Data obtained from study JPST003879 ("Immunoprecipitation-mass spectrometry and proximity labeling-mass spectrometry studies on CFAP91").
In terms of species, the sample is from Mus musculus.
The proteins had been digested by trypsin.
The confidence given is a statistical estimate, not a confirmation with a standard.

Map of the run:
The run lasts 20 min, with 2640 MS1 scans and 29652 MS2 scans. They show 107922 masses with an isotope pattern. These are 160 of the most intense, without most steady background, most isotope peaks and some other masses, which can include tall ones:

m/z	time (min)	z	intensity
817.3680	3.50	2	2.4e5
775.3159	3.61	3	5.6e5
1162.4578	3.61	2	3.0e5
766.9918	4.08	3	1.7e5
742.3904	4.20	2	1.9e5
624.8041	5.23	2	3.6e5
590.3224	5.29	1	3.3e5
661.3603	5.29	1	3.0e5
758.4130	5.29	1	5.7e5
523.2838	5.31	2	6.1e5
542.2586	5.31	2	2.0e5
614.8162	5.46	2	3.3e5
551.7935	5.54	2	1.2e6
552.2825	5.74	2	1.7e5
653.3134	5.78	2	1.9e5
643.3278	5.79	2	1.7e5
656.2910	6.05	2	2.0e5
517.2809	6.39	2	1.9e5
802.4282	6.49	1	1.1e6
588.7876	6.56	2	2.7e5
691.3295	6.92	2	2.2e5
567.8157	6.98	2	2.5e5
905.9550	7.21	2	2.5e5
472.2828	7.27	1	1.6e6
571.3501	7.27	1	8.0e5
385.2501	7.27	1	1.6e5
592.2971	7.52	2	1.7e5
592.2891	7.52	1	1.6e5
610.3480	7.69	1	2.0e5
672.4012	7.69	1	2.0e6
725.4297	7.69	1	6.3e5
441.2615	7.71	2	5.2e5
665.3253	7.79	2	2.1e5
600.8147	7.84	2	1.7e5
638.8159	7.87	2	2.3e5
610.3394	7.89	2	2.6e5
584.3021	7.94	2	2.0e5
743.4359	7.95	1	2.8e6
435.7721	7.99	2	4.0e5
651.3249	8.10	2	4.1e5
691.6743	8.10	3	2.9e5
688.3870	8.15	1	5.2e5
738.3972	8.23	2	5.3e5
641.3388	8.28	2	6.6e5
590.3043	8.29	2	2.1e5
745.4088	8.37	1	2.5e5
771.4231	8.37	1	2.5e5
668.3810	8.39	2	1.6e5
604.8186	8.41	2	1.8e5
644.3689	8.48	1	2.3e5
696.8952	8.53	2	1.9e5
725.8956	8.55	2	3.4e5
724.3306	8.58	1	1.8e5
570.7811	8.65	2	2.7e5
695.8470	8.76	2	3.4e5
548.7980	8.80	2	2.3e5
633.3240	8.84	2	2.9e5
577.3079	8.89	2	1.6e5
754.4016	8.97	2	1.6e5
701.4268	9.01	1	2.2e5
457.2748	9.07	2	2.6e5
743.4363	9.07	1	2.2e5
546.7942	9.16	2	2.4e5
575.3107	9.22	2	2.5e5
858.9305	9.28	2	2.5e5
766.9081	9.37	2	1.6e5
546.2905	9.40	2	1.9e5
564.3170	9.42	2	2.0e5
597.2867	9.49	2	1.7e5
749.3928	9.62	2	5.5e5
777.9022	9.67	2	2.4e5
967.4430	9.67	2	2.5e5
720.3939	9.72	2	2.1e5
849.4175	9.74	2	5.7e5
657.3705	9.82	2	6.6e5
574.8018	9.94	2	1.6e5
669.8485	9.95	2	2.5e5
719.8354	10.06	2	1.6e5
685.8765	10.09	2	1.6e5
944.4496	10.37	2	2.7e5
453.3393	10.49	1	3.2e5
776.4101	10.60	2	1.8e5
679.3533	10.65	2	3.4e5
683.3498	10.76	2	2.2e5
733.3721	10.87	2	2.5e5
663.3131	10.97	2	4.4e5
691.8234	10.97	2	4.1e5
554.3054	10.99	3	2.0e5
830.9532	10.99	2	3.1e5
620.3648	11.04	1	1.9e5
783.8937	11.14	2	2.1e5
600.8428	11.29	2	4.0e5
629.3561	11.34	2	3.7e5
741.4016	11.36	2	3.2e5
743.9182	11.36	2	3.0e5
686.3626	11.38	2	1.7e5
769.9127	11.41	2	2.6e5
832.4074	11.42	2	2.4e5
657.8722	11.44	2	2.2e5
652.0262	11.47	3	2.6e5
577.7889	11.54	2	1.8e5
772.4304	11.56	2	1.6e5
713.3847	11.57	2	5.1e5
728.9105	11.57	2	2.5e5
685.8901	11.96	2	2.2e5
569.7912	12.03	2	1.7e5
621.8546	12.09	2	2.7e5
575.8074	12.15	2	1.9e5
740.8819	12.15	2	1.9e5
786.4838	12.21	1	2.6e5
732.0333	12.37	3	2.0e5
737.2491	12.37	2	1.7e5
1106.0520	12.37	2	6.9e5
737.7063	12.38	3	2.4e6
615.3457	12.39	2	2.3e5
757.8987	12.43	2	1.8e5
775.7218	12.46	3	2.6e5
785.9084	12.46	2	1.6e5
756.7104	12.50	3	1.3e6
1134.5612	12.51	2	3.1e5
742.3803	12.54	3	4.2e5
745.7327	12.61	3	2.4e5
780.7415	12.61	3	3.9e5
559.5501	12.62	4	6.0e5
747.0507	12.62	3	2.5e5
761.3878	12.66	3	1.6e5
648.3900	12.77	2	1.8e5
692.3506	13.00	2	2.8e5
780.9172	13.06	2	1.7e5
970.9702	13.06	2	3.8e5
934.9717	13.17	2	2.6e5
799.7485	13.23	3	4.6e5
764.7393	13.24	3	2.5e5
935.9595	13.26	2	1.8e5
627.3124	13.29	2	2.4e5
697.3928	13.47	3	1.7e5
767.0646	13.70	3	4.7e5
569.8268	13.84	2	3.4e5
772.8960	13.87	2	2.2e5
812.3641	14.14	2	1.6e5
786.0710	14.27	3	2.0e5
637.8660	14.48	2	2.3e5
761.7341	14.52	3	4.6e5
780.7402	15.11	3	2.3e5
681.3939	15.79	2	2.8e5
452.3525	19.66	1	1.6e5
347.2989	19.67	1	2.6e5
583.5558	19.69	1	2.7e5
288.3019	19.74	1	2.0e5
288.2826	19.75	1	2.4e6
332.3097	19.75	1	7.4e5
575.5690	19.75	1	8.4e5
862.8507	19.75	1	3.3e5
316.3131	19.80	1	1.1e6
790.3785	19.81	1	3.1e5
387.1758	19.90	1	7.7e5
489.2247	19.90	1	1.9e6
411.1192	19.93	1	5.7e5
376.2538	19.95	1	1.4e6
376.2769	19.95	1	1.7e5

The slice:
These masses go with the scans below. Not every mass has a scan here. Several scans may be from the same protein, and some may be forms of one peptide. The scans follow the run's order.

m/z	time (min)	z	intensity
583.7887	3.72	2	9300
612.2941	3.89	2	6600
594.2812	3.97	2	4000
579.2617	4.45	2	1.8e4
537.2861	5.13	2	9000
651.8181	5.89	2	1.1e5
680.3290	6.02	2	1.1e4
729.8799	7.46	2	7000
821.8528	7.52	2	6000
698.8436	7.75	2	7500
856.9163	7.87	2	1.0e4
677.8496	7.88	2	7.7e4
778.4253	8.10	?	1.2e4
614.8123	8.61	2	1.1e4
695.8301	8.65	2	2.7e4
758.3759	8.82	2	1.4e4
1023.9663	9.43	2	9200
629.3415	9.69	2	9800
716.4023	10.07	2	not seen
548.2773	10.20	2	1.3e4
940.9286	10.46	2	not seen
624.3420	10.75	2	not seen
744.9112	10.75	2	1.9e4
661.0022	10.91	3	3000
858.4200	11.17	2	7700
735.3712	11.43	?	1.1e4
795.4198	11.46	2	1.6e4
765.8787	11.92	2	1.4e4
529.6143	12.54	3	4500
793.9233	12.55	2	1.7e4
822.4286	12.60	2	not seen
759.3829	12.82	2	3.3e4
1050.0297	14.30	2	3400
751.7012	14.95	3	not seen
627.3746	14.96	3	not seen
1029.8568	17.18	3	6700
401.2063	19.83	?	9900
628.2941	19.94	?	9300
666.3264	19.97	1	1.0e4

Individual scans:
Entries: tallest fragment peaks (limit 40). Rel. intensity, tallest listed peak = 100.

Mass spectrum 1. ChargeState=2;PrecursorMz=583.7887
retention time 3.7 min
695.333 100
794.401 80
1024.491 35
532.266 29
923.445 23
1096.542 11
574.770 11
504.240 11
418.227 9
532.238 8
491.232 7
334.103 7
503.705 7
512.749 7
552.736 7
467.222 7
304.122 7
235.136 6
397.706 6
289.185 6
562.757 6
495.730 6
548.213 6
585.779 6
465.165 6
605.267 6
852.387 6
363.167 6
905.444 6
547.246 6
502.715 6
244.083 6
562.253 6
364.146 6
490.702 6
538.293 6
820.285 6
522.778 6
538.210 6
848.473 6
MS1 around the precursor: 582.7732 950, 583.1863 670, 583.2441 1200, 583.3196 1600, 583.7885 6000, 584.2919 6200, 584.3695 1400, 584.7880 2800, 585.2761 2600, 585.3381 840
Fragment assignments:
289.185 y3+
397.706 y7++
418.227 y4+
504.240 y9-NH3++
512.749 y9++
532.266 y5+
695.333 y6+
794.401 y7+
923.445 y8+
1024.491 y9+
Top candidate: AATEVYNEAAK
P(correct): 99%
Not ruled out: n/a
Protein: BBSome complex member BBS4 (Bbs4, Q8C1Z7)

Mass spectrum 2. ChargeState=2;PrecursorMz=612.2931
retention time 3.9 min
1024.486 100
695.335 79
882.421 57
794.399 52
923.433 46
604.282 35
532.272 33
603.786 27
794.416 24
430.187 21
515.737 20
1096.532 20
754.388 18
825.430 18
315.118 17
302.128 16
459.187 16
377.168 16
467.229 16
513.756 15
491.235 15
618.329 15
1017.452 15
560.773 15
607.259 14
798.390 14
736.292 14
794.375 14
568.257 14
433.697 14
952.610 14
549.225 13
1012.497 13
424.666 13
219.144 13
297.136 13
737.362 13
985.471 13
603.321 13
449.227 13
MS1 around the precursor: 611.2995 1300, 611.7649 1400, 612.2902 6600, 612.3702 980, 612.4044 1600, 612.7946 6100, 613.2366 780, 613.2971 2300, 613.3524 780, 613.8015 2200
Against scan 1, this peptide measures about 57.01 Da heavier. The peaks in common include scan 1's y5+, y6+, y7+, y8+ and y9+.
Fragment assignments:
430.187 b4+
532.272 y5+
603.786 prec-NH3++
695.335 y6+
794.399 y7+
923.433 y8+
1024.486 y9+
Top candidate: [Carbamidomethyl]-AATEVYNEAAK
P(correct): 65%
Not ruled out: none of these (35%)
Protein: BBSome complex member BBS4 (Bbs4, Q8C1Z7), if the peptide is right

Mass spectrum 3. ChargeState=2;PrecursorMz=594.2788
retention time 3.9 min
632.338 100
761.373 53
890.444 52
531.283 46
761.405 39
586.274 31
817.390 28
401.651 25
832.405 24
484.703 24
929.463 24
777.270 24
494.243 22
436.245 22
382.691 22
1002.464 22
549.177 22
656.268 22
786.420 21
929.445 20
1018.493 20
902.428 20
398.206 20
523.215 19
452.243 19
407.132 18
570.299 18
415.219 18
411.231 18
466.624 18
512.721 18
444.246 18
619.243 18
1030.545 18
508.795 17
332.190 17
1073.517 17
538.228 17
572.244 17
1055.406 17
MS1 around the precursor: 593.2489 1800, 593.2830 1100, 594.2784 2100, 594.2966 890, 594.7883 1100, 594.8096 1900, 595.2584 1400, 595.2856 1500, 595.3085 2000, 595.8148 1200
Fragment assignments:
531.283 y5+
538.228 b6-H2O+
632.338 y6+
761.373 y7+
832.405 y8+
929.463 y9+
1073.517 y11+
Top candidate: NSGPAETGDLAR
P(correct): 90%
Not ruled out: n/a
Protein: Uncharacterized protein CXorf49 homolog (Q9D454)

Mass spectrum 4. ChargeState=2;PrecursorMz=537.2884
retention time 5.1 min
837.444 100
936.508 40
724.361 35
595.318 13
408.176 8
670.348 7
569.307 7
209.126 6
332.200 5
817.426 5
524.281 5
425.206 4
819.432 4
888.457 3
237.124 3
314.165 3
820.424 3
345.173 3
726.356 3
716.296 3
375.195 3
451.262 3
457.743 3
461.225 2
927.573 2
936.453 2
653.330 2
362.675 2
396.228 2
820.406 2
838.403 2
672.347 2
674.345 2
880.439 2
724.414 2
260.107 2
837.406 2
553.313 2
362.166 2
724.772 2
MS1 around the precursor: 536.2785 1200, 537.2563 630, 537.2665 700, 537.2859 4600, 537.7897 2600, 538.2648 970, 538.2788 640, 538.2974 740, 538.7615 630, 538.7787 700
Fragment assignments:
524.281 y4+
595.318 y5+
724.361 y6+
819.432 y7-H2O+
820.424 y7-NH3+
837.444 y7+
936.508 y8+
Top candidate: HVIEAVYSR
P(correct): 99%
Not ruled out: n/a
Protein: Protein phosphatase 1B (Ppm1b, P36993)

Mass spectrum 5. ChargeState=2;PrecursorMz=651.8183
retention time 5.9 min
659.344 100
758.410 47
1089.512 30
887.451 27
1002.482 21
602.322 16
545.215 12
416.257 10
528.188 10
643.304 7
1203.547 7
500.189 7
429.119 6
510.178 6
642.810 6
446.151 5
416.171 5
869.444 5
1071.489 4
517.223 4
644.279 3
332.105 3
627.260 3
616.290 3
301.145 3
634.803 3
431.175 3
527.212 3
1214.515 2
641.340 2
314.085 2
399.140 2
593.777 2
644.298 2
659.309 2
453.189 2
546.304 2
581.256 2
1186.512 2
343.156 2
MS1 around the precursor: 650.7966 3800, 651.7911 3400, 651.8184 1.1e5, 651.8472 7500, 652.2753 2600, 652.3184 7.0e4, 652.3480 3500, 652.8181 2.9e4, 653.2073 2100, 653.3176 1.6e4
Fragment assignments:
301.145 b3+
332.105 internal-SDE
343.156 internal-EVGG
399.140 b4-NH3+
416.171 b4+
416.257 y4+
431.175 internal-SDEV
446.151 internal-NSDE
517.223 a5+
527.212 b5-H2O+
528.188 b5-NH3+
545.215 b5+
593.777 y12-NH3++
602.322 y6+
616.290 a6+
627.260 b6-NH3+
641.340 y7-H2O+
642.810 prec-H2O++
643.304 prec-NH3++
644.279 b6+
659.344 y7+
758.410 y8+
869.444 y9-H2O+
887.451 y9+
1002.482 y10+
1071.489 b11+
1089.512 y11+
1186.512 y12-NH3+
1203.547 y12+
Top candidate: VNSDEVGGEALGR
P(correct): 99%
Not ruled out: n/a
Protein: Hemoglobin subunit beta-1 (Hbb-b1, P02088) (or a close relative)

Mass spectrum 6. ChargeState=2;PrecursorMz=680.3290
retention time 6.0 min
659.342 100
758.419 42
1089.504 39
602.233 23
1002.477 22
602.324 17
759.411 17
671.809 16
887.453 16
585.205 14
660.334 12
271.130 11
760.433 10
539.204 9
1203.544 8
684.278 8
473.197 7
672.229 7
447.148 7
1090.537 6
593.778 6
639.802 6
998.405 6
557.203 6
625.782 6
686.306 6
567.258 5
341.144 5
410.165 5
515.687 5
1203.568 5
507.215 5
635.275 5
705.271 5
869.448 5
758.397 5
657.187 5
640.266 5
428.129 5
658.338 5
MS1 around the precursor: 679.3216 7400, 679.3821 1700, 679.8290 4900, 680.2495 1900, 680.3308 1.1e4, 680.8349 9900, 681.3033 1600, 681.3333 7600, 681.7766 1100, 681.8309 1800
Against scan 5, this peptide measures about 57.02 Da heavier. The peaks in common include that scan's y6+, y7+, y8+, y9+, y10+, y11+ and y12+. Moved by the same mass: scan 5's b4+ to 473.197, b5+ to 602.233.
Fragment assignments:
341.144 b3-NH3+
473.197 b4+
585.205 b5-NH3+
593.778 y12-NH3++
602.233 b5+
602.324 y6+
659.342 y7+
671.809 prec-NH3++
684.278 b6-NH3+
758.419 y8+
869.448 y9-H2O+
887.453 y9+
998.405 b10-NH3+
1002.477 y10+
1089.504 y11+
1203.568 y12+
Top candidate: [Carbamidomethyl]-VNSDEVGGEALGR
P(correct): 85%
Not ruled out: none of these (15%)
Protein: Hemoglobin subunit beta-1 (Hbb-b1, P02088) (or a close relative)

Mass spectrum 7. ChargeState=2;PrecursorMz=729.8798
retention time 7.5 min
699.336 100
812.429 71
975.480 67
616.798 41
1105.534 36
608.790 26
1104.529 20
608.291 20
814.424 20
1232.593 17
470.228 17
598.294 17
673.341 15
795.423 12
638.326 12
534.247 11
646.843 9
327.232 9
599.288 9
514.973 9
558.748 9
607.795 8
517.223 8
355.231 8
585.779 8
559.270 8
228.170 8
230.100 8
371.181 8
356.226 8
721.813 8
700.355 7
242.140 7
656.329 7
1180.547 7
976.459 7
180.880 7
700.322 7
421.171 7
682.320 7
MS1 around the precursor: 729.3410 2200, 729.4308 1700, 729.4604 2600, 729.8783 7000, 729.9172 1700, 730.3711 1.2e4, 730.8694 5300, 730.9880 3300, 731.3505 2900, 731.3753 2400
Fragment assignments:
355.231 b3+
421.171 internal-QEY
470.228 y4+
598.294 y5+
607.795 y10-H2O++
608.291 y10-NH3++
608.790 y10-NH3++ 13C
616.798 y10++
673.341 y11++
682.320 y6-NH3+
699.336 y6+
812.429 y7+
975.480 y8+
1104.529 y9+
1232.593 y10+
Top candidate: ILQEYITQEGHK
P(correct): 99%
Not ruled out: n/a
Protein: AP-1 complex subunit mu-1 (Ap1m1, P35585)

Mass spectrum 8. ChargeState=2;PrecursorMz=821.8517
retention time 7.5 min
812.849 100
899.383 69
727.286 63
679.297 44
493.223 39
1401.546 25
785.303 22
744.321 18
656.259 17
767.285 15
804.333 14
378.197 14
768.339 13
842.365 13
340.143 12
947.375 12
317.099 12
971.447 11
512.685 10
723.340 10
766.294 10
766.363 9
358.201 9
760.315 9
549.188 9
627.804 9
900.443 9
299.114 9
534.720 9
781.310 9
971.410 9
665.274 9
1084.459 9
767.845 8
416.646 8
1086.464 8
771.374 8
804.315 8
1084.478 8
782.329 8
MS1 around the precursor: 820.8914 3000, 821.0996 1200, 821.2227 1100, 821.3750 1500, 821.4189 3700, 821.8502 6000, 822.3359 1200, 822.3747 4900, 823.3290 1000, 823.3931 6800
Fragment assignments:
378.197 y4+
493.223 y5+
656.259 b6-NH3+
679.297 y6+
727.286 b7-NH3+
744.321 b7+
812.849 prec-H2O++
842.365 y7+
899.383 y8+
947.375 b9-NH3+
1084.478 y10+
1401.546 y13+
Top candidate: QLDSDNAGYWDSSGK
P(correct): 99%
Not ruled out: n/a
Protein: Testis expressed gene 16 (Tex16, F6Z198)

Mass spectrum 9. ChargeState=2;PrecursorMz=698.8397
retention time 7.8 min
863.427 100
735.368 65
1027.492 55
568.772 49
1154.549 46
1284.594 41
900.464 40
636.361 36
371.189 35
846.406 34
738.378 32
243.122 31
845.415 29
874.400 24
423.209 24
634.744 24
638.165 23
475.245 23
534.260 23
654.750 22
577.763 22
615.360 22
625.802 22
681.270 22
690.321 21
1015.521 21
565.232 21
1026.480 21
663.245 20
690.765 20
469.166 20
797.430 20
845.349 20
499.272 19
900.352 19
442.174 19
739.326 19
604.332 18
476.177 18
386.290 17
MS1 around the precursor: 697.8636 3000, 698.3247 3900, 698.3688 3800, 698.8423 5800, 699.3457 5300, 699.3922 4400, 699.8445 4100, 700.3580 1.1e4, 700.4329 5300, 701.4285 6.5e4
Fragment assignments:
371.189 b3+
423.209 y8-H2O++
476.177 internal-QMES
534.260 b4+
568.772 y10-H2O++
604.332 y6+
690.321 prec-NH3++
735.368 y7+
845.415 y8-H2O+
846.406 y8-NH3+
863.427 y8+
1026.480 y9+
1154.549 y10+
Top candidate: IEQYQMESGALK
P(correct): 90%
Not ruled out: n/a
Protein: Testis expressed gene 16 (Tex16, F6Z198)

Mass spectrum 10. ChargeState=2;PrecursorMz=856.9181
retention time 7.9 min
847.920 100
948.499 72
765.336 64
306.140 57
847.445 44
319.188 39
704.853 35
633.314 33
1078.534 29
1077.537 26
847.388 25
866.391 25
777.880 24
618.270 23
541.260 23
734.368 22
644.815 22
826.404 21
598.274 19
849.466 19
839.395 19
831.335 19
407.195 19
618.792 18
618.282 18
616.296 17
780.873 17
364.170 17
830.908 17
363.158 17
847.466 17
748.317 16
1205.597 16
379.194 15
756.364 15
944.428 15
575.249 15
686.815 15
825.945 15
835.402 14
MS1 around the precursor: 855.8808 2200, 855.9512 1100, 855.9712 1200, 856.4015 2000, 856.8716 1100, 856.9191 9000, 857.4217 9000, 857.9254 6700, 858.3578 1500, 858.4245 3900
Fragment assignments:
306.140 b2+
379.194 a3+
407.195 b3+
616.296 y6-NH3+
618.282 b5-H2O+
633.314 y6+
644.815 y12-H2O++
734.368 y7+
748.317 b6-NH3+
765.336 b6+
777.880 y14++
847.445 y8+
847.920 prec-H2O++
866.391 b7+
948.499 y9+
1077.537 y10+
1078.534 y10+ 13C
1205.597 y11+
Top candidate: [Carbamidomethyl]-TFTTQETITNAETAK
P(correct): 85%
Not ruled out: none of these (15%)
Protein: Glucose-6-phosphate isomerase (Gpi, P06745)

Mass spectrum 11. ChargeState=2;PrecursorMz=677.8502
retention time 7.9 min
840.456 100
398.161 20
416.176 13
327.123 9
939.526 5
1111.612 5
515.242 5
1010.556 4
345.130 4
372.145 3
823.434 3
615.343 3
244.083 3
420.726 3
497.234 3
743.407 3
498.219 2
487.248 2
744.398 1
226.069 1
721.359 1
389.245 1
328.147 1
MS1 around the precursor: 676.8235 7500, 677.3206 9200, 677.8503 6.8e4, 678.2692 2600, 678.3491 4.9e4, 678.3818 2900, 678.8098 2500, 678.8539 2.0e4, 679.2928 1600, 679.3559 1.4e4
Fragment assignments:
328.147 internal-PET
389.245 y3+
398.161 b4-H2O+
416.176 b4+
420.726 y8++
487.248 a5+
497.234 b5-H2O+
515.242 b5+
615.343 y5+
743.407 y7+
823.434 y8-NH3+
840.456 y8+
939.526 y9+
1010.556 y10+
1111.612 y11+
Top candidate: [Carbamidomethyl]-GETAVPGAPETLR
P(correct): 55%
Not ruled out: GE[Carbamidomethyl]TAVPGAPETLR (15%); none of these (30%)
These differ only in where the modification sits.
Protein: Glycerol-3-phosphate phosphatase (Pgp, Q8CHP8), if the peptide is right

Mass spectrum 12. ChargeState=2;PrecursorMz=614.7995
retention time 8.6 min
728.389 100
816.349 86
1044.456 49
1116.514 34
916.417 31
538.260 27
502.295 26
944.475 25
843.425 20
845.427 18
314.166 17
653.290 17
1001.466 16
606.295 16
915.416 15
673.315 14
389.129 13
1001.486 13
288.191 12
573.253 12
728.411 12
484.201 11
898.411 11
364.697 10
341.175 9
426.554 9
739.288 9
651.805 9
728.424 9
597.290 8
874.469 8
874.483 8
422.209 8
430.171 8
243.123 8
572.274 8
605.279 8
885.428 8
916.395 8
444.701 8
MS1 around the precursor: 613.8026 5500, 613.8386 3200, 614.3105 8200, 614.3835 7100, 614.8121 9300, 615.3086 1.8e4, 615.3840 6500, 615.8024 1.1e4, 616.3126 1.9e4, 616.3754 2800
Fragment assignments:
314.166 b3+
538.260 y4+
653.290 y5+
673.315 b6-H2O+
816.349 y6+
915.416 y7+
1044.456 y8+
Top candidate: ALEVYDEAYR
P(correct): 90%
Not ruled out: n/a
Protein: Tetratricopeptide repeat protein 21A (Ttc21a, Q8C0S4)

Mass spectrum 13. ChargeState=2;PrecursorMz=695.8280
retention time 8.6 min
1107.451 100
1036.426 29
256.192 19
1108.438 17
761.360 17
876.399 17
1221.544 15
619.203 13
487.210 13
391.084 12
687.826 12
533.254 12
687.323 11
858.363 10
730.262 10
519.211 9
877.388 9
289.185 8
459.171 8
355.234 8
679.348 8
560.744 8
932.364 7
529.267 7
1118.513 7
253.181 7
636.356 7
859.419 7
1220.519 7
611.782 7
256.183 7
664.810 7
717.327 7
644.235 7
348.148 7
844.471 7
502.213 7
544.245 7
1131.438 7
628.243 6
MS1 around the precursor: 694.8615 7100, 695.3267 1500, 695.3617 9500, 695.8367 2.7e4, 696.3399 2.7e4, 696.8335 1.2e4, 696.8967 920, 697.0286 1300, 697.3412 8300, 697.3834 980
Fragment assignments:
289.185 y3+
355.234 b3+
459.171 internal-DDLD
533.254 y5+
687.323 prec-NH3++
687.826 prec-NH3++ 13C
761.360 y7+
876.399 y8+
1036.426 y9+
1107.451 y10+
Top candidate: [Carbamidomethyl]-ILAC[Carbamidomethyl]DDLDEAAK
P(correct): 70%
Not ruled out: none of these (30%)
Protein: Succinate--CoA ligase [ADP-forming] subunit beta, mitochondrial (Sucla2, Q9Z2I9), if the peptide is right

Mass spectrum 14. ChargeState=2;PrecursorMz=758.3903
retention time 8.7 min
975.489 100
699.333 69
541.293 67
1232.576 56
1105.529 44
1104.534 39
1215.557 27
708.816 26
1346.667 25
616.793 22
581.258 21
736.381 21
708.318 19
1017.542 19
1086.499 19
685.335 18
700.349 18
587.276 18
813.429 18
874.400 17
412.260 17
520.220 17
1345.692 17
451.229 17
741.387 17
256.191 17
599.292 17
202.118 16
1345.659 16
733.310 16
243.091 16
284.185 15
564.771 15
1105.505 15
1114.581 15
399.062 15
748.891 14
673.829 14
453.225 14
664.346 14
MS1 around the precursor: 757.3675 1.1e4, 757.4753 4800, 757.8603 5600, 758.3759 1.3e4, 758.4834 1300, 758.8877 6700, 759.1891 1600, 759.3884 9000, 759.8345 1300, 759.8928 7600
Against scan 7, the neutral mass is about 57.02 Da heavier. Shared peaks include scan 7's y6+, y8+, y9+, y10+ and y10++.
Fragment assignments:
541.293 b4+
581.258 y5-NH3+
616.793 y10++
685.335 b11++
699.333 y6+
975.489 y8+
1086.499 y9-H2O+
1104.534 y9+
1105.529 y9+ 13C
1215.557 y10-NH3+
1232.576 y10+
1345.659 y11+
1346.667 y11+ 13C
Top candidate: [Carbamidomethyl]-ILQEYITQEGHK
P(correct): 85%
Not ruled out: none of these (15%)
Protein: AP-1 complex subunit mu-1 (Ap1m1, P35585)

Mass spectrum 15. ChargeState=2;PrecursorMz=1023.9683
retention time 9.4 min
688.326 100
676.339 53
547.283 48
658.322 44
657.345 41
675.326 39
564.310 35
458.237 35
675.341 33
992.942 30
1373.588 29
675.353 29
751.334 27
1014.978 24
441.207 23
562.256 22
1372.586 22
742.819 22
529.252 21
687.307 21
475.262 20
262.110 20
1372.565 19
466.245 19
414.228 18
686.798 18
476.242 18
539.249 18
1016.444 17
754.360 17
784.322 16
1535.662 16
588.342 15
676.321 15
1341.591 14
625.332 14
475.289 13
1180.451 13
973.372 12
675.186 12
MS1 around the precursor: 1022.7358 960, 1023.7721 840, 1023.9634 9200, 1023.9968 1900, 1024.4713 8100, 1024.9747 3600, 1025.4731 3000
Fragment assignments:
414.228 internal-LTAQ
458.237 b4-H2O+
476.242 b4+
547.283 b5+
675.341 b6+
686.798 y12++
688.326 y6+
1341.591 b12-H2O+
1372.586 y12+
1373.588 y12+ 13C
Top candidate: FNLTAQPQNEDTPDVSDR
P(correct): 60%
Not ruled out: none of these (40%)
Protein: Testis expressed gene 16 (Tex16, F6Z198), if the peptide is right

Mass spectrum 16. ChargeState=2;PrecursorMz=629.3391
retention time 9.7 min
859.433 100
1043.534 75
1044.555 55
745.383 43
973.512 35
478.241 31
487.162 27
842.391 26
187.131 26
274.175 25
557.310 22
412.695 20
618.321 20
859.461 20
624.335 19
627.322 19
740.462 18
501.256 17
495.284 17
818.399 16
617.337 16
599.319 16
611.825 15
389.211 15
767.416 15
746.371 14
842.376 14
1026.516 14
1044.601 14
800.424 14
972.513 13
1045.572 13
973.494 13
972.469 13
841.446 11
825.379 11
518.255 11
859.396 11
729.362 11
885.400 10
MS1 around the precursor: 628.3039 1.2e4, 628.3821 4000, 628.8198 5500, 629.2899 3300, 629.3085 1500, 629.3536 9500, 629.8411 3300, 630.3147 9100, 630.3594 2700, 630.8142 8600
Fragment assignments:
389.211 y3+
478.241 y8-NH3++
495.284 b5-H2O+
518.255 y4+
599.319 y5-H2O+
617.337 y5+
624.335 b6-NH3+
745.383 y6+
842.391 y7-NH3+
859.433 y7+
972.513 y8+
1026.516 y9-NH3+
1043.534 y9+
Top candidate: TIALNQVEDVR
P(correct): 99%
Not ruled out: n/a
Protein: Mitochondrial import inner membrane translocase subunit TIM50 (Timm50, Q9D880)

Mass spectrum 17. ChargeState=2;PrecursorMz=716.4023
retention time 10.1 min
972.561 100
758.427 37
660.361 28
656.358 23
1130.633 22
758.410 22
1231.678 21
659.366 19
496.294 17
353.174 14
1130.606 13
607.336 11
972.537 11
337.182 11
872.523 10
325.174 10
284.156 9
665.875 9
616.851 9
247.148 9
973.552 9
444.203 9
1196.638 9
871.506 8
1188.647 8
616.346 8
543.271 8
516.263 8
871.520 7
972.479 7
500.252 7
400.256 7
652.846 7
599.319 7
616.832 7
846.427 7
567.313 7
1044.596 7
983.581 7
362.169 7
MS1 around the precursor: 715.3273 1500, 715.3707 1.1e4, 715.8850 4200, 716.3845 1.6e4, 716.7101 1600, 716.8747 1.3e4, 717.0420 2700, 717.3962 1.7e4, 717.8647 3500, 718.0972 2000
Fragment assignments:
284.156 b3-H2O+
496.294 y4+
543.271 b6-H2O+
607.336 y11-H2O++
616.346 y11++
616.851 y11++ 13C
656.358 b7-H2O+
659.366 y5+
665.875 y12++
758.427 y6+
871.520 y7+
972.561 y8+
1130.633 y10+
1231.678 y11+
Top candidate: TVTSATIVYHLAR
P(correct): 99%
Not ruled out: n/a
Protein: Regulator of nonsense transcripts 1 (Upf1, Q9EPU0)

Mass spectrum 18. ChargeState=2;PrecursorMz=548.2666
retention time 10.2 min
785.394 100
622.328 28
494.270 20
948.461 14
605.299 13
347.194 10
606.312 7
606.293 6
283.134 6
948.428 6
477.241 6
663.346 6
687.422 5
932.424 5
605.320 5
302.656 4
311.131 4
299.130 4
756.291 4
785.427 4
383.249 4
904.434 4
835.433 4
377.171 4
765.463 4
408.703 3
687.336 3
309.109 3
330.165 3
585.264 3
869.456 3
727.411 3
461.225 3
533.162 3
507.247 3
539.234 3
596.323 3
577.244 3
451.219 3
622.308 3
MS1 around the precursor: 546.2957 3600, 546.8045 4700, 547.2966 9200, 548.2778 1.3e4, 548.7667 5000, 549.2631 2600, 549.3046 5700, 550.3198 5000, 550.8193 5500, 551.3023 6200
Fragment assignments:
477.241 y4-NH3+
494.270 y4+
605.299 y5-NH3+
622.328 y5+
785.394 y6+
948.461 y7+
Top candidate: FYYQFTAR
P(correct): 99%
Not ruled out: n/a
Protein: Zona pellucida-binding protein 1 (Zpbp, Q62522)

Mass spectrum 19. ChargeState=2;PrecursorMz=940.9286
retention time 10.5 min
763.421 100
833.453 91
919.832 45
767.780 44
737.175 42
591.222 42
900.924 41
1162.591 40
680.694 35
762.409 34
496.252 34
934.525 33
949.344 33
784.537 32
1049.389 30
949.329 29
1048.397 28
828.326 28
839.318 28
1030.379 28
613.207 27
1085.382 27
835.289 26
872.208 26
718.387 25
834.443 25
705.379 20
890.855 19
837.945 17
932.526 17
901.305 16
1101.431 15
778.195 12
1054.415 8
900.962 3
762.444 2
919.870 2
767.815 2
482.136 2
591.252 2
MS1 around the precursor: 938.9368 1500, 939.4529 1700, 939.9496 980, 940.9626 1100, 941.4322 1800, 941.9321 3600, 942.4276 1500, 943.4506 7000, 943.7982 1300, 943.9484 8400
Fragment assignments:
591.222 b5+
705.379 y6+
762.409 y7+
833.453 y8+
835.289 b7+
932.526 y9+
949.344 b8+
1030.379 b9-H2O+
1048.397 b9+
1101.431 b10-H2O+
Top candidate: [Carbamidomethyl]-STDTEEDNVAGPLFSNK
P(correct): 35%
Not ruled out: none of these (65%)
Protein: Calcium-binding tyrosine phosphorylation-regulated protein (Cabyr, Q9D424), if the peptide is right

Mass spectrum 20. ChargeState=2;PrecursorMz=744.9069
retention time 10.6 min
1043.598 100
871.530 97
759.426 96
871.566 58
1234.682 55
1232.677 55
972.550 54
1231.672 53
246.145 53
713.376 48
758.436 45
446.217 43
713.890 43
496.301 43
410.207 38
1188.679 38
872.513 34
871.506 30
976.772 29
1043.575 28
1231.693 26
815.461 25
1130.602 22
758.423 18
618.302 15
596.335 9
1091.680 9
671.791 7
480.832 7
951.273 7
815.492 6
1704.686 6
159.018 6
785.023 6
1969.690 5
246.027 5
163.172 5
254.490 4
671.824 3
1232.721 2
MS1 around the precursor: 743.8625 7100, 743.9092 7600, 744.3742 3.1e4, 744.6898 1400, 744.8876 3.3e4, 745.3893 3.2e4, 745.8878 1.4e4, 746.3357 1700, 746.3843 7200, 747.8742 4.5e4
Relative to scan 17, the neutral mass is about 57.01 Da heavier. Shared peaks include scan 17's y4+, y6+, y7+, y8+ and y11+.
Fragment assignments:
446.217 b4+
496.301 y4+
618.302 b6+
713.376 b7-H2O+
758.436 y6+
871.506 y7+
972.550 y8+
1043.598 y9+
1130.602 b10+
1231.672 y11+
1232.677 y11+ 13C
Top candidate: [Carbamidomethyl]-TVTSATIVYHLAR
P(correct): 70%
Not ruled out: none of these (30%)
Protein: Regulator of nonsense transcripts 1 (Upf1, Q9EPU0), if the peptide is right

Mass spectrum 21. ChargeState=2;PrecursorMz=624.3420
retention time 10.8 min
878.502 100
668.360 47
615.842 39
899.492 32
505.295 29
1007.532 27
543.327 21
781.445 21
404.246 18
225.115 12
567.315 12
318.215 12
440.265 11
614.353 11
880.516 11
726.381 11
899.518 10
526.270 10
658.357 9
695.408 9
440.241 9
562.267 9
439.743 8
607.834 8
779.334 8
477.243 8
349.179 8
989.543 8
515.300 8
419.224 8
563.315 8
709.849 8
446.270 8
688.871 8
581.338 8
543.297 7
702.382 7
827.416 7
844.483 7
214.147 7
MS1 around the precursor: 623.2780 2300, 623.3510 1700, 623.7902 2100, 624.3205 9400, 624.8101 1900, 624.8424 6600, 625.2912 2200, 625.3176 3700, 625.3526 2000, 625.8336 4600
Fragment assignments:
446.270 y3+
505.295 y9-H2O++
543.327 y4+
899.492 y8+
Top candidate: [Carbamidomethyl]-YKGDLAPLWK
P(correct): 35%
Not ruled out: none of these (65%)
Protein: Regulator of nonsense transcripts 1 (Upf1, Q9EPU0), if the peptide is right

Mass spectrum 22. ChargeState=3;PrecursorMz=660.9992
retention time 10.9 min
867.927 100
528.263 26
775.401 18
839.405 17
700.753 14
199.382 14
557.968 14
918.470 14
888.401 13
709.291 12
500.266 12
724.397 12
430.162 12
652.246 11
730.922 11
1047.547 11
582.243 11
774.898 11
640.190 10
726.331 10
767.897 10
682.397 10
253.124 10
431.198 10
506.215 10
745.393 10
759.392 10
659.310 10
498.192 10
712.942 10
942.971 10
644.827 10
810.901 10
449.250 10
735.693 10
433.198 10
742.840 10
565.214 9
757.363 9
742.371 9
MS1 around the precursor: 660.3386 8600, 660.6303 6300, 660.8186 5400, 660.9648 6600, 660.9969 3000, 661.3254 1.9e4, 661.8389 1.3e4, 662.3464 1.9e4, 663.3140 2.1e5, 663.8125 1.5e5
Fragment assignments:
644.827 y11-H2O++
724.397 y6+
774.898 y13++
775.401 y13++ 13C
867.927 y15++
1047.547 y9+
Top candidate: FVDAIEVC[Carbamidomethyl]HSVLTEHPK
P(correct): 90%
Not ruled out: n/a
Protein: Tetratricopeptide repeat protein 21A (Ttc21a, Q8C0S4)

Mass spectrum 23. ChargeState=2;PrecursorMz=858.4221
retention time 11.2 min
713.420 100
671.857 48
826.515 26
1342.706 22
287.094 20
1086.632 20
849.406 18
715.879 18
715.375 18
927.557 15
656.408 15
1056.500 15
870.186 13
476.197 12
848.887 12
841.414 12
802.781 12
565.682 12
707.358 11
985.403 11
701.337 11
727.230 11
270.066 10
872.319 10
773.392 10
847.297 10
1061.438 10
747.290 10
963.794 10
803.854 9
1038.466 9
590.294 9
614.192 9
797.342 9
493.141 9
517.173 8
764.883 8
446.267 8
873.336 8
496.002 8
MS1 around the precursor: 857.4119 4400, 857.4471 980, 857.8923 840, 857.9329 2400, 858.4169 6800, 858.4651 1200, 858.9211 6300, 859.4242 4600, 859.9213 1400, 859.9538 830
Fragment assignments:
270.066 b2-NH3+
287.094 b2+
446.267 y4+
614.192 b5-NH3+
656.408 y6+
671.857 y13++
713.420 y7+
715.375 y14++
715.879 y14++ 13C
826.515 y8+
849.406 prec-H2O++
872.319 b8-H2O+
927.557 y9+
985.403 b9-H2O+
1342.706 y13+
Top candidate: [Carbamidomethyl]-NDSPC[Carbamidomethyl]GTTIGPILASR
P(correct): 30%
Not ruled out: ND[Carbamidomethyl]SPC[Carbamidomethyl]GTTIGPILASR (5%); none of these (65%)
These differ only in where the modification sits.
Protein: Aspartyl aminopeptidase (Dnpep, Q9Z2W0), if the peptide is right

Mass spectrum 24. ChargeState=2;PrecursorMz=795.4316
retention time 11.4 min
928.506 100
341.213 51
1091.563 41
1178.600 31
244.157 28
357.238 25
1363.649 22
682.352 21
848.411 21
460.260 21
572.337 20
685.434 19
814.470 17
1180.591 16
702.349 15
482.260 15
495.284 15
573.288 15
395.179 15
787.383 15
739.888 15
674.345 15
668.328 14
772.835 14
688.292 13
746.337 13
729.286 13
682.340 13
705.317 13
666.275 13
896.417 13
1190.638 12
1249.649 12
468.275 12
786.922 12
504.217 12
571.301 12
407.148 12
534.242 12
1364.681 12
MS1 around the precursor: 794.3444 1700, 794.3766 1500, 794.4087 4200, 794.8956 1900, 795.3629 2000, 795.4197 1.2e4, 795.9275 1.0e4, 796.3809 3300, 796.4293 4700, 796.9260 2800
Fragment assignments:
341.213 b3+
468.275 y4-NH3+
482.260 b5-NH3+
572.337 y5+
682.340 y12++
685.434 y6+
786.922 prec-NH3++
814.470 y7+
928.506 y8+
1091.563 y9+
1178.600 y10+
1249.649 y11+
Top candidate: ILNASYNEISQIPK
P(correct): 99%
Not ruled out: n/a
Protein: Leucine-rich repeat and death domain-containing protein 1 (Lrrd1, Q8C0R9)

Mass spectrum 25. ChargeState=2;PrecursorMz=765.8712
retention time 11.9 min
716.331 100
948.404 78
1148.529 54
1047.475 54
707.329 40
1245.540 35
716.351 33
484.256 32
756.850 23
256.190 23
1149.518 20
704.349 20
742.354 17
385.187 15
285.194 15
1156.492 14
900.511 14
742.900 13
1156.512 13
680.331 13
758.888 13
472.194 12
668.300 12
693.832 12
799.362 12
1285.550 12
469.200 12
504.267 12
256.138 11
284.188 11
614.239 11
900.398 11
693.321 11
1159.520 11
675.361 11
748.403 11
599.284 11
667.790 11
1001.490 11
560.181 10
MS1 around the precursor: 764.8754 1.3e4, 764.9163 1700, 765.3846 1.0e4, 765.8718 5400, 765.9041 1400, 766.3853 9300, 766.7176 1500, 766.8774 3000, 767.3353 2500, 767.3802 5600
Fragment assignments:
385.187 internal-PWT
484.256 b4+
504.267 y4+
599.284 internal-PWTVD
680.331 b6-H2O+
704.349 y6+
707.329 y12-H2O++
716.331 y12++
756.850 prec-H2O++
948.404 y8+
1047.475 y9+
1148.529 y10+
Top candidate: VPWTVDEAEDLEK
P(correct): 99%
Not ruled out: n/a
Protein: Tetratricopeptide repeat protein 21A (Ttc21a, Q8C0S4)

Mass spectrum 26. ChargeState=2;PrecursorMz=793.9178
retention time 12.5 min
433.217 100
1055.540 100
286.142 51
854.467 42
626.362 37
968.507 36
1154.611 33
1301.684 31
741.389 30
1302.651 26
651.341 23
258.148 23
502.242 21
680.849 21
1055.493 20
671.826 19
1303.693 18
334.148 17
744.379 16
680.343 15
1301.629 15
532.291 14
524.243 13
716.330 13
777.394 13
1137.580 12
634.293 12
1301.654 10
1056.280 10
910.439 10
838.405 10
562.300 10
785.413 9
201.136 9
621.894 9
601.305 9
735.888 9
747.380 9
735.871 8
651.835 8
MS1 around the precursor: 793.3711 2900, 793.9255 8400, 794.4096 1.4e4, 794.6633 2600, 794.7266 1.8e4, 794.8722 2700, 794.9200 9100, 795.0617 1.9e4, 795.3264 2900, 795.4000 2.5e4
Fragment assignments:
433.217 b3+
532.291 b4+
601.305 b5-H2O+
626.362 y6+
651.341 y12++
716.330 b6-NH3+
735.871 y13-NH3++
741.389 y7+
744.379 y13++
785.413 prec-NH3++
854.467 y8+
968.507 y9+
1055.540 y10+
1137.580 y11-NH3+
1154.611 y11+
1301.684 y12+
Top candidate: VWFVSNIDGTHIAK
P(correct): 99%
Not ruled out: n/a
Protein: Glucose-6-phosphate isomerase (Gpi, P06745)

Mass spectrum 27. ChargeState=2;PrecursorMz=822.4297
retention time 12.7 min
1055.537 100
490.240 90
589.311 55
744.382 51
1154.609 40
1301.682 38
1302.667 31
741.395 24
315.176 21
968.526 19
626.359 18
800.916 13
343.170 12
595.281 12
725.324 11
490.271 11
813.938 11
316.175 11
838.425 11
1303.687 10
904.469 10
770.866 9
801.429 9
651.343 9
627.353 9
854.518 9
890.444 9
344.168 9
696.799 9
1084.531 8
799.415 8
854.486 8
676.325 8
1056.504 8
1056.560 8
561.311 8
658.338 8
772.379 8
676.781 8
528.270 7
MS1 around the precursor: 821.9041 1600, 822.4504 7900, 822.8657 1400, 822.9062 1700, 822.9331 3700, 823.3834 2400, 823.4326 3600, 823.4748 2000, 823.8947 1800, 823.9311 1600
Against scan 26, the neutral mass is about 57.02 Da heavier. The peaks in common include scan 26's y7+, y8+, y9+, y10+, y11+, y12+, y12++ and y13++. Shifted by that mass: scan 26's b3+ to 490.240, b4+ to 589.311.
Fragment assignments:
315.176 a2+
343.170 b2+
490.240 b3+
528.270 y10++
589.311 b4+
626.359 y6+
651.343 y12++
658.338 b5-H2O+
741.395 y7+
744.382 y13++
772.379 b6-H2O+
854.486 y8+
968.526 y9+
1055.537 y10+
1154.609 y11+
1301.682 y12+
Top candidate: [Carbamidomethyl]-VWFVSNIDGTHIAK
P(correct): 90%
Not ruled out: n/a
Protein: Glucose-6-phosphate isomerase (Gpi, P06745)

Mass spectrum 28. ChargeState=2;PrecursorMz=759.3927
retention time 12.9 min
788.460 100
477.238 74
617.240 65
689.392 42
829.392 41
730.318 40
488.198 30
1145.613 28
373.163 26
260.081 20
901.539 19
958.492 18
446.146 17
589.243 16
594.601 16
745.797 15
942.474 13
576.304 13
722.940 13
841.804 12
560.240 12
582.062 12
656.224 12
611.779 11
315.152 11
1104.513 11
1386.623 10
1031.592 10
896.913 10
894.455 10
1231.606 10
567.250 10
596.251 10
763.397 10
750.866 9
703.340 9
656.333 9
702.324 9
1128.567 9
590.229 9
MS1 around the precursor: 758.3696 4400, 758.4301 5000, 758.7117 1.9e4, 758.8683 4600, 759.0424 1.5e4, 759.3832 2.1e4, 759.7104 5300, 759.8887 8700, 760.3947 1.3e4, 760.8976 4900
Fragment assignments:
477.238 y5+
488.198 b4+
576.304 y6+
589.243 a5+
617.240 b5+
689.392 y7+
702.324 a6+
730.318 b6+
788.460 y8+
829.392 b7+
901.539 y9+
942.474 b8+
1145.613 y11+
Top candidate: [Carbamidomethyl]-SDIDEIVLVGGSTR
P(correct): 75%
Not ruled out: none of these (25%)
Protein: Endoplasmic reticulum chaperone BiP (Hspa5, P20029), if the peptide is right

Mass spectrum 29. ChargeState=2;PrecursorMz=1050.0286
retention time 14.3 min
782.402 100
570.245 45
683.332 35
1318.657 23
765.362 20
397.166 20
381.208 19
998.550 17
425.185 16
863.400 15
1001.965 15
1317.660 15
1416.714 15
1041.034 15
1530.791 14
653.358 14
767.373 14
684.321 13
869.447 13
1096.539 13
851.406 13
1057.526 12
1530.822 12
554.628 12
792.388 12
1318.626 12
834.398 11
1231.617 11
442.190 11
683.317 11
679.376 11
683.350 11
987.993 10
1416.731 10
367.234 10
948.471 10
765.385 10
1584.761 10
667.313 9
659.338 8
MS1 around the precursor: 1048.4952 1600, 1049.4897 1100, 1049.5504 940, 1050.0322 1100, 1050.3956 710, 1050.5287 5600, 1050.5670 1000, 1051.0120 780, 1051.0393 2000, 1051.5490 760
Fragment assignments:
442.190 b4+
570.245 b5+
659.338 y11++
679.376 y5+
683.332 b6+
765.385 b7-NH3+
782.402 b7+
948.471 b9-H2O+
1041.034 prec-H2O++
1317.660 y11+
1318.657 y11+ 13C
1416.731 y12+
Top candidate: [Carbamidomethyl]-GPTEQLVSPEPEVYEIVR
P(correct): 40%
Not ruled out: none of these (60%)
Protein: Protein phosphatase 1B (Ppm1b, P36993), if the peptide is right

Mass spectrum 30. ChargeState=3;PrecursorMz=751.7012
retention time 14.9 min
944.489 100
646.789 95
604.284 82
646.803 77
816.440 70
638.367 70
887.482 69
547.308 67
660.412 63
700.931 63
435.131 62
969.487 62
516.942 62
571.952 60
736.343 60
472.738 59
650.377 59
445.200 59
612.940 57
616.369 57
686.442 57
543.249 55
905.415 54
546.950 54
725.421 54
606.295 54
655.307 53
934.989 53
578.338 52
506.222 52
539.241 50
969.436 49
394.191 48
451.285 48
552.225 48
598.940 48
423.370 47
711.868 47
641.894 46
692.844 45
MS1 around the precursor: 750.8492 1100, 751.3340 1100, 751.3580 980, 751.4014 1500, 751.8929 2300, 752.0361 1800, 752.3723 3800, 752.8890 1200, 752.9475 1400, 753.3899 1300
Fragment assignments:
604.284 b4+
646.789 y12-NH3++
655.307 y12++
816.440 b6+
887.482 b7+
944.489 b8+
969.487 y9+
Top candidate: [Carbamidomethyl]-YFHVVIAGPQDSPFEGGTFK
P(correct): 25%
Not ruled out: YFH[Carbamidomethyl]VVIAGPQDSPFEGGTFK (10%); none of these (65%)
These differ only in where the modification sits.
Protein: Ubiquitin-conjugating enzyme E2 N (Ube2n, P61089), if the peptide is right

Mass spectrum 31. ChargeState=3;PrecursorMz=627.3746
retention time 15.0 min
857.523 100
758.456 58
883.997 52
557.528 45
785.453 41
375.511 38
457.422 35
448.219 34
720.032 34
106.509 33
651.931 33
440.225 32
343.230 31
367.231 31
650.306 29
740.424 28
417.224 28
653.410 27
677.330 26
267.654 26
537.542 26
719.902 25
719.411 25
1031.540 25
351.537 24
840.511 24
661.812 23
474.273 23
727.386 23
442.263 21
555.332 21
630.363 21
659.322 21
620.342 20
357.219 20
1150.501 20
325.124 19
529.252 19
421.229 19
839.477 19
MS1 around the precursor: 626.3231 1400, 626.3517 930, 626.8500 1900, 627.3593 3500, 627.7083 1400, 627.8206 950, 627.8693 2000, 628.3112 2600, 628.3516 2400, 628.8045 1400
Fragment assignments:
343.230 y3+
653.410 b7+
719.411 y13-NH3++
758.456 y6+
839.477 b9+
840.511 y7-NH3+
857.523 y7+
883.997 y17++
Top candidate: LGAALQVGEALVWTKPVK
P(correct): 90%
Not ruled out: n/a
Protein: BBSome complex member BBS4 (Bbs4, Q8C1Z7)

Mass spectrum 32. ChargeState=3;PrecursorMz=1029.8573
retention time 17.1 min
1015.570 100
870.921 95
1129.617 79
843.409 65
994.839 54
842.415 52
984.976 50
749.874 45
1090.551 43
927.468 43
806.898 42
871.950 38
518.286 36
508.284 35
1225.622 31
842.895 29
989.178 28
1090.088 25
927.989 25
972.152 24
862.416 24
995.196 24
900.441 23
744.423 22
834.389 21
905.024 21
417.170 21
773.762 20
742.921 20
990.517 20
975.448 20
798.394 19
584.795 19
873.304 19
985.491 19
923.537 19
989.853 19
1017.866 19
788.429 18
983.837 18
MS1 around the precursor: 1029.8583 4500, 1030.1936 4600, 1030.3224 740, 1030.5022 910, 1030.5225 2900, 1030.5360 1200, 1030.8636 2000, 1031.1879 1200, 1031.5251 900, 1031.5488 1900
Fragment assignments: none made
Top candidate: unidentified

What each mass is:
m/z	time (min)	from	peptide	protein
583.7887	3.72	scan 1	AATEVYNEAAK	Bbs4
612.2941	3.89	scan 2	[Carbamidomethyl]-AATEVYNEAAK (uncertain)	Bbs4, if the peptide is right
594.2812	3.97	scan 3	NSGPAETGDLAR	Uncharacterized protein CXorf49 homolog (Q9D454)
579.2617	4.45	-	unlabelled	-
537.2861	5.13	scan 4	HVIEAVYSR	Ppm1b
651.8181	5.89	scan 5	VNSDEVGGEALGR	Hbb-b1 (or a close relative)
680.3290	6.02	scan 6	[Carbamidomethyl]-VNSDEVGGEALGR	Hbb-b1 (or a close relative)
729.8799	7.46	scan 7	ILQEYITQEGHK	Ap1m1
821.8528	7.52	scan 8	QLDSDNAGYWDSSGK	Tex16
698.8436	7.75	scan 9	IEQYQMESGALK	Tex16
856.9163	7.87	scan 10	[Carbamidomethyl]-TFTTQETITNAETAK	Gpi
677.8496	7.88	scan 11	[Carbamidomethyl]-GETAVPGAPETLR (uncertain)	Pgp, if the peptide is right
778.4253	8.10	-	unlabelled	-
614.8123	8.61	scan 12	ALEVYDEAYR	Ttc21a
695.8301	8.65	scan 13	[Carbamidomethyl]-ILAC[Carbamidomethyl]DDLDEAAK (uncertain)	Sucla2, if the peptide is right
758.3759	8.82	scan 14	[Carbamidomethyl]-ILQEYITQEGHK	Ap1m1
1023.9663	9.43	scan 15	FNLTAQPQNEDTPDVSDR (uncertain)	Tex16, if the peptide is right
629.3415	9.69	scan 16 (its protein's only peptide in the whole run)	TIALNQVEDVR	Timm50 (rests on one peptide)
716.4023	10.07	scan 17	TVTSATIVYHLAR	Upf1
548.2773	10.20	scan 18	FYYQFTAR	Zpbp
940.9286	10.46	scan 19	[Carbamidomethyl]-STDTEEDNVAGPLFSNK (only a guess)	Cabyr, if the peptide is right
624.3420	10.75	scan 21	[Carbamidomethyl]-YKGDLAPLWK (only a guess)	Upf1, if the peptide is right
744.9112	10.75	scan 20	[Carbamidomethyl]-TVTSATIVYHLAR (uncertain)	Upf1, if the peptide is right
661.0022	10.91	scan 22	FVDAIEVC[Carbamidomethyl]HSVLTEHPK	Ttc21a
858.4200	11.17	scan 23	[Carbamidomethyl]-NDSPC[Carbamidomethyl]GTTIGPILASR (only a guess)	Dnpep, if the peptide is right
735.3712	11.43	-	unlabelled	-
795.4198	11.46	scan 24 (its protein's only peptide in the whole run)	ILNASYNEISQIPK	Lrrd1 (rests on one peptide)
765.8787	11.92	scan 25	VPWTVDEAEDLEK	Ttc21a
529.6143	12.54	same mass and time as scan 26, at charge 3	VWFVSNIDGTHIAK	Gpi
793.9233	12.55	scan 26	VWFVSNIDGTHIAK	Gpi
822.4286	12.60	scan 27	[Carbamidomethyl]-VWFVSNIDGTHIAK	Gpi
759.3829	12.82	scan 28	[Carbamidomethyl]-SDIDEIVLVGGSTR (uncertain)	Hspa5, if the peptide is right
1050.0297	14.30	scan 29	[Carbamidomethyl]-GPTEQLVSPEPEVYEIVR (only a guess)	Ppm1b, if the peptide is right
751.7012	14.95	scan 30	[Carbamidomethyl]-YFHVVIAGPQDSPFEGGTFK (only a guess)	Ube2n, if the peptide is right
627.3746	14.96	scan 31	LGAALQVGEALVWTKPVK	Bbs4
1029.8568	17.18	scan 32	unlabelled	-
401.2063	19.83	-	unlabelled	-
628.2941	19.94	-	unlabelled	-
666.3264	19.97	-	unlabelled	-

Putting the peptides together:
- Scans 1 and 31: 2 peptides of BBSome complex member BBS4 (Bbs4, Q8C1Z7). These scans cover residues 119-129 and 424-441 of its 520 residues. Scan 2 may belong here too.
- Scans 8 and 9: 2 peptides of Testis expressed gene 16 (Tex16, F6Z198). These scans cover residues 243-254 and 455-469 of its 1435 residues. Scan 15 may belong here too.
- Scans 10, 26 and 27: 2 peptides of Glucose-6-phosphate isomerase (Gpi, P06745). These scans cover residues 181-194 and 212-226 of its 558 residues.
- Scans 12, 22 and 25: 3 peptides of Tetratricopeptide repeat protein 21A (Ttc21a, Q8C0S4). These scans cover residues 740-749, 1184-1196 and 1280-1296 of its 1314 residues.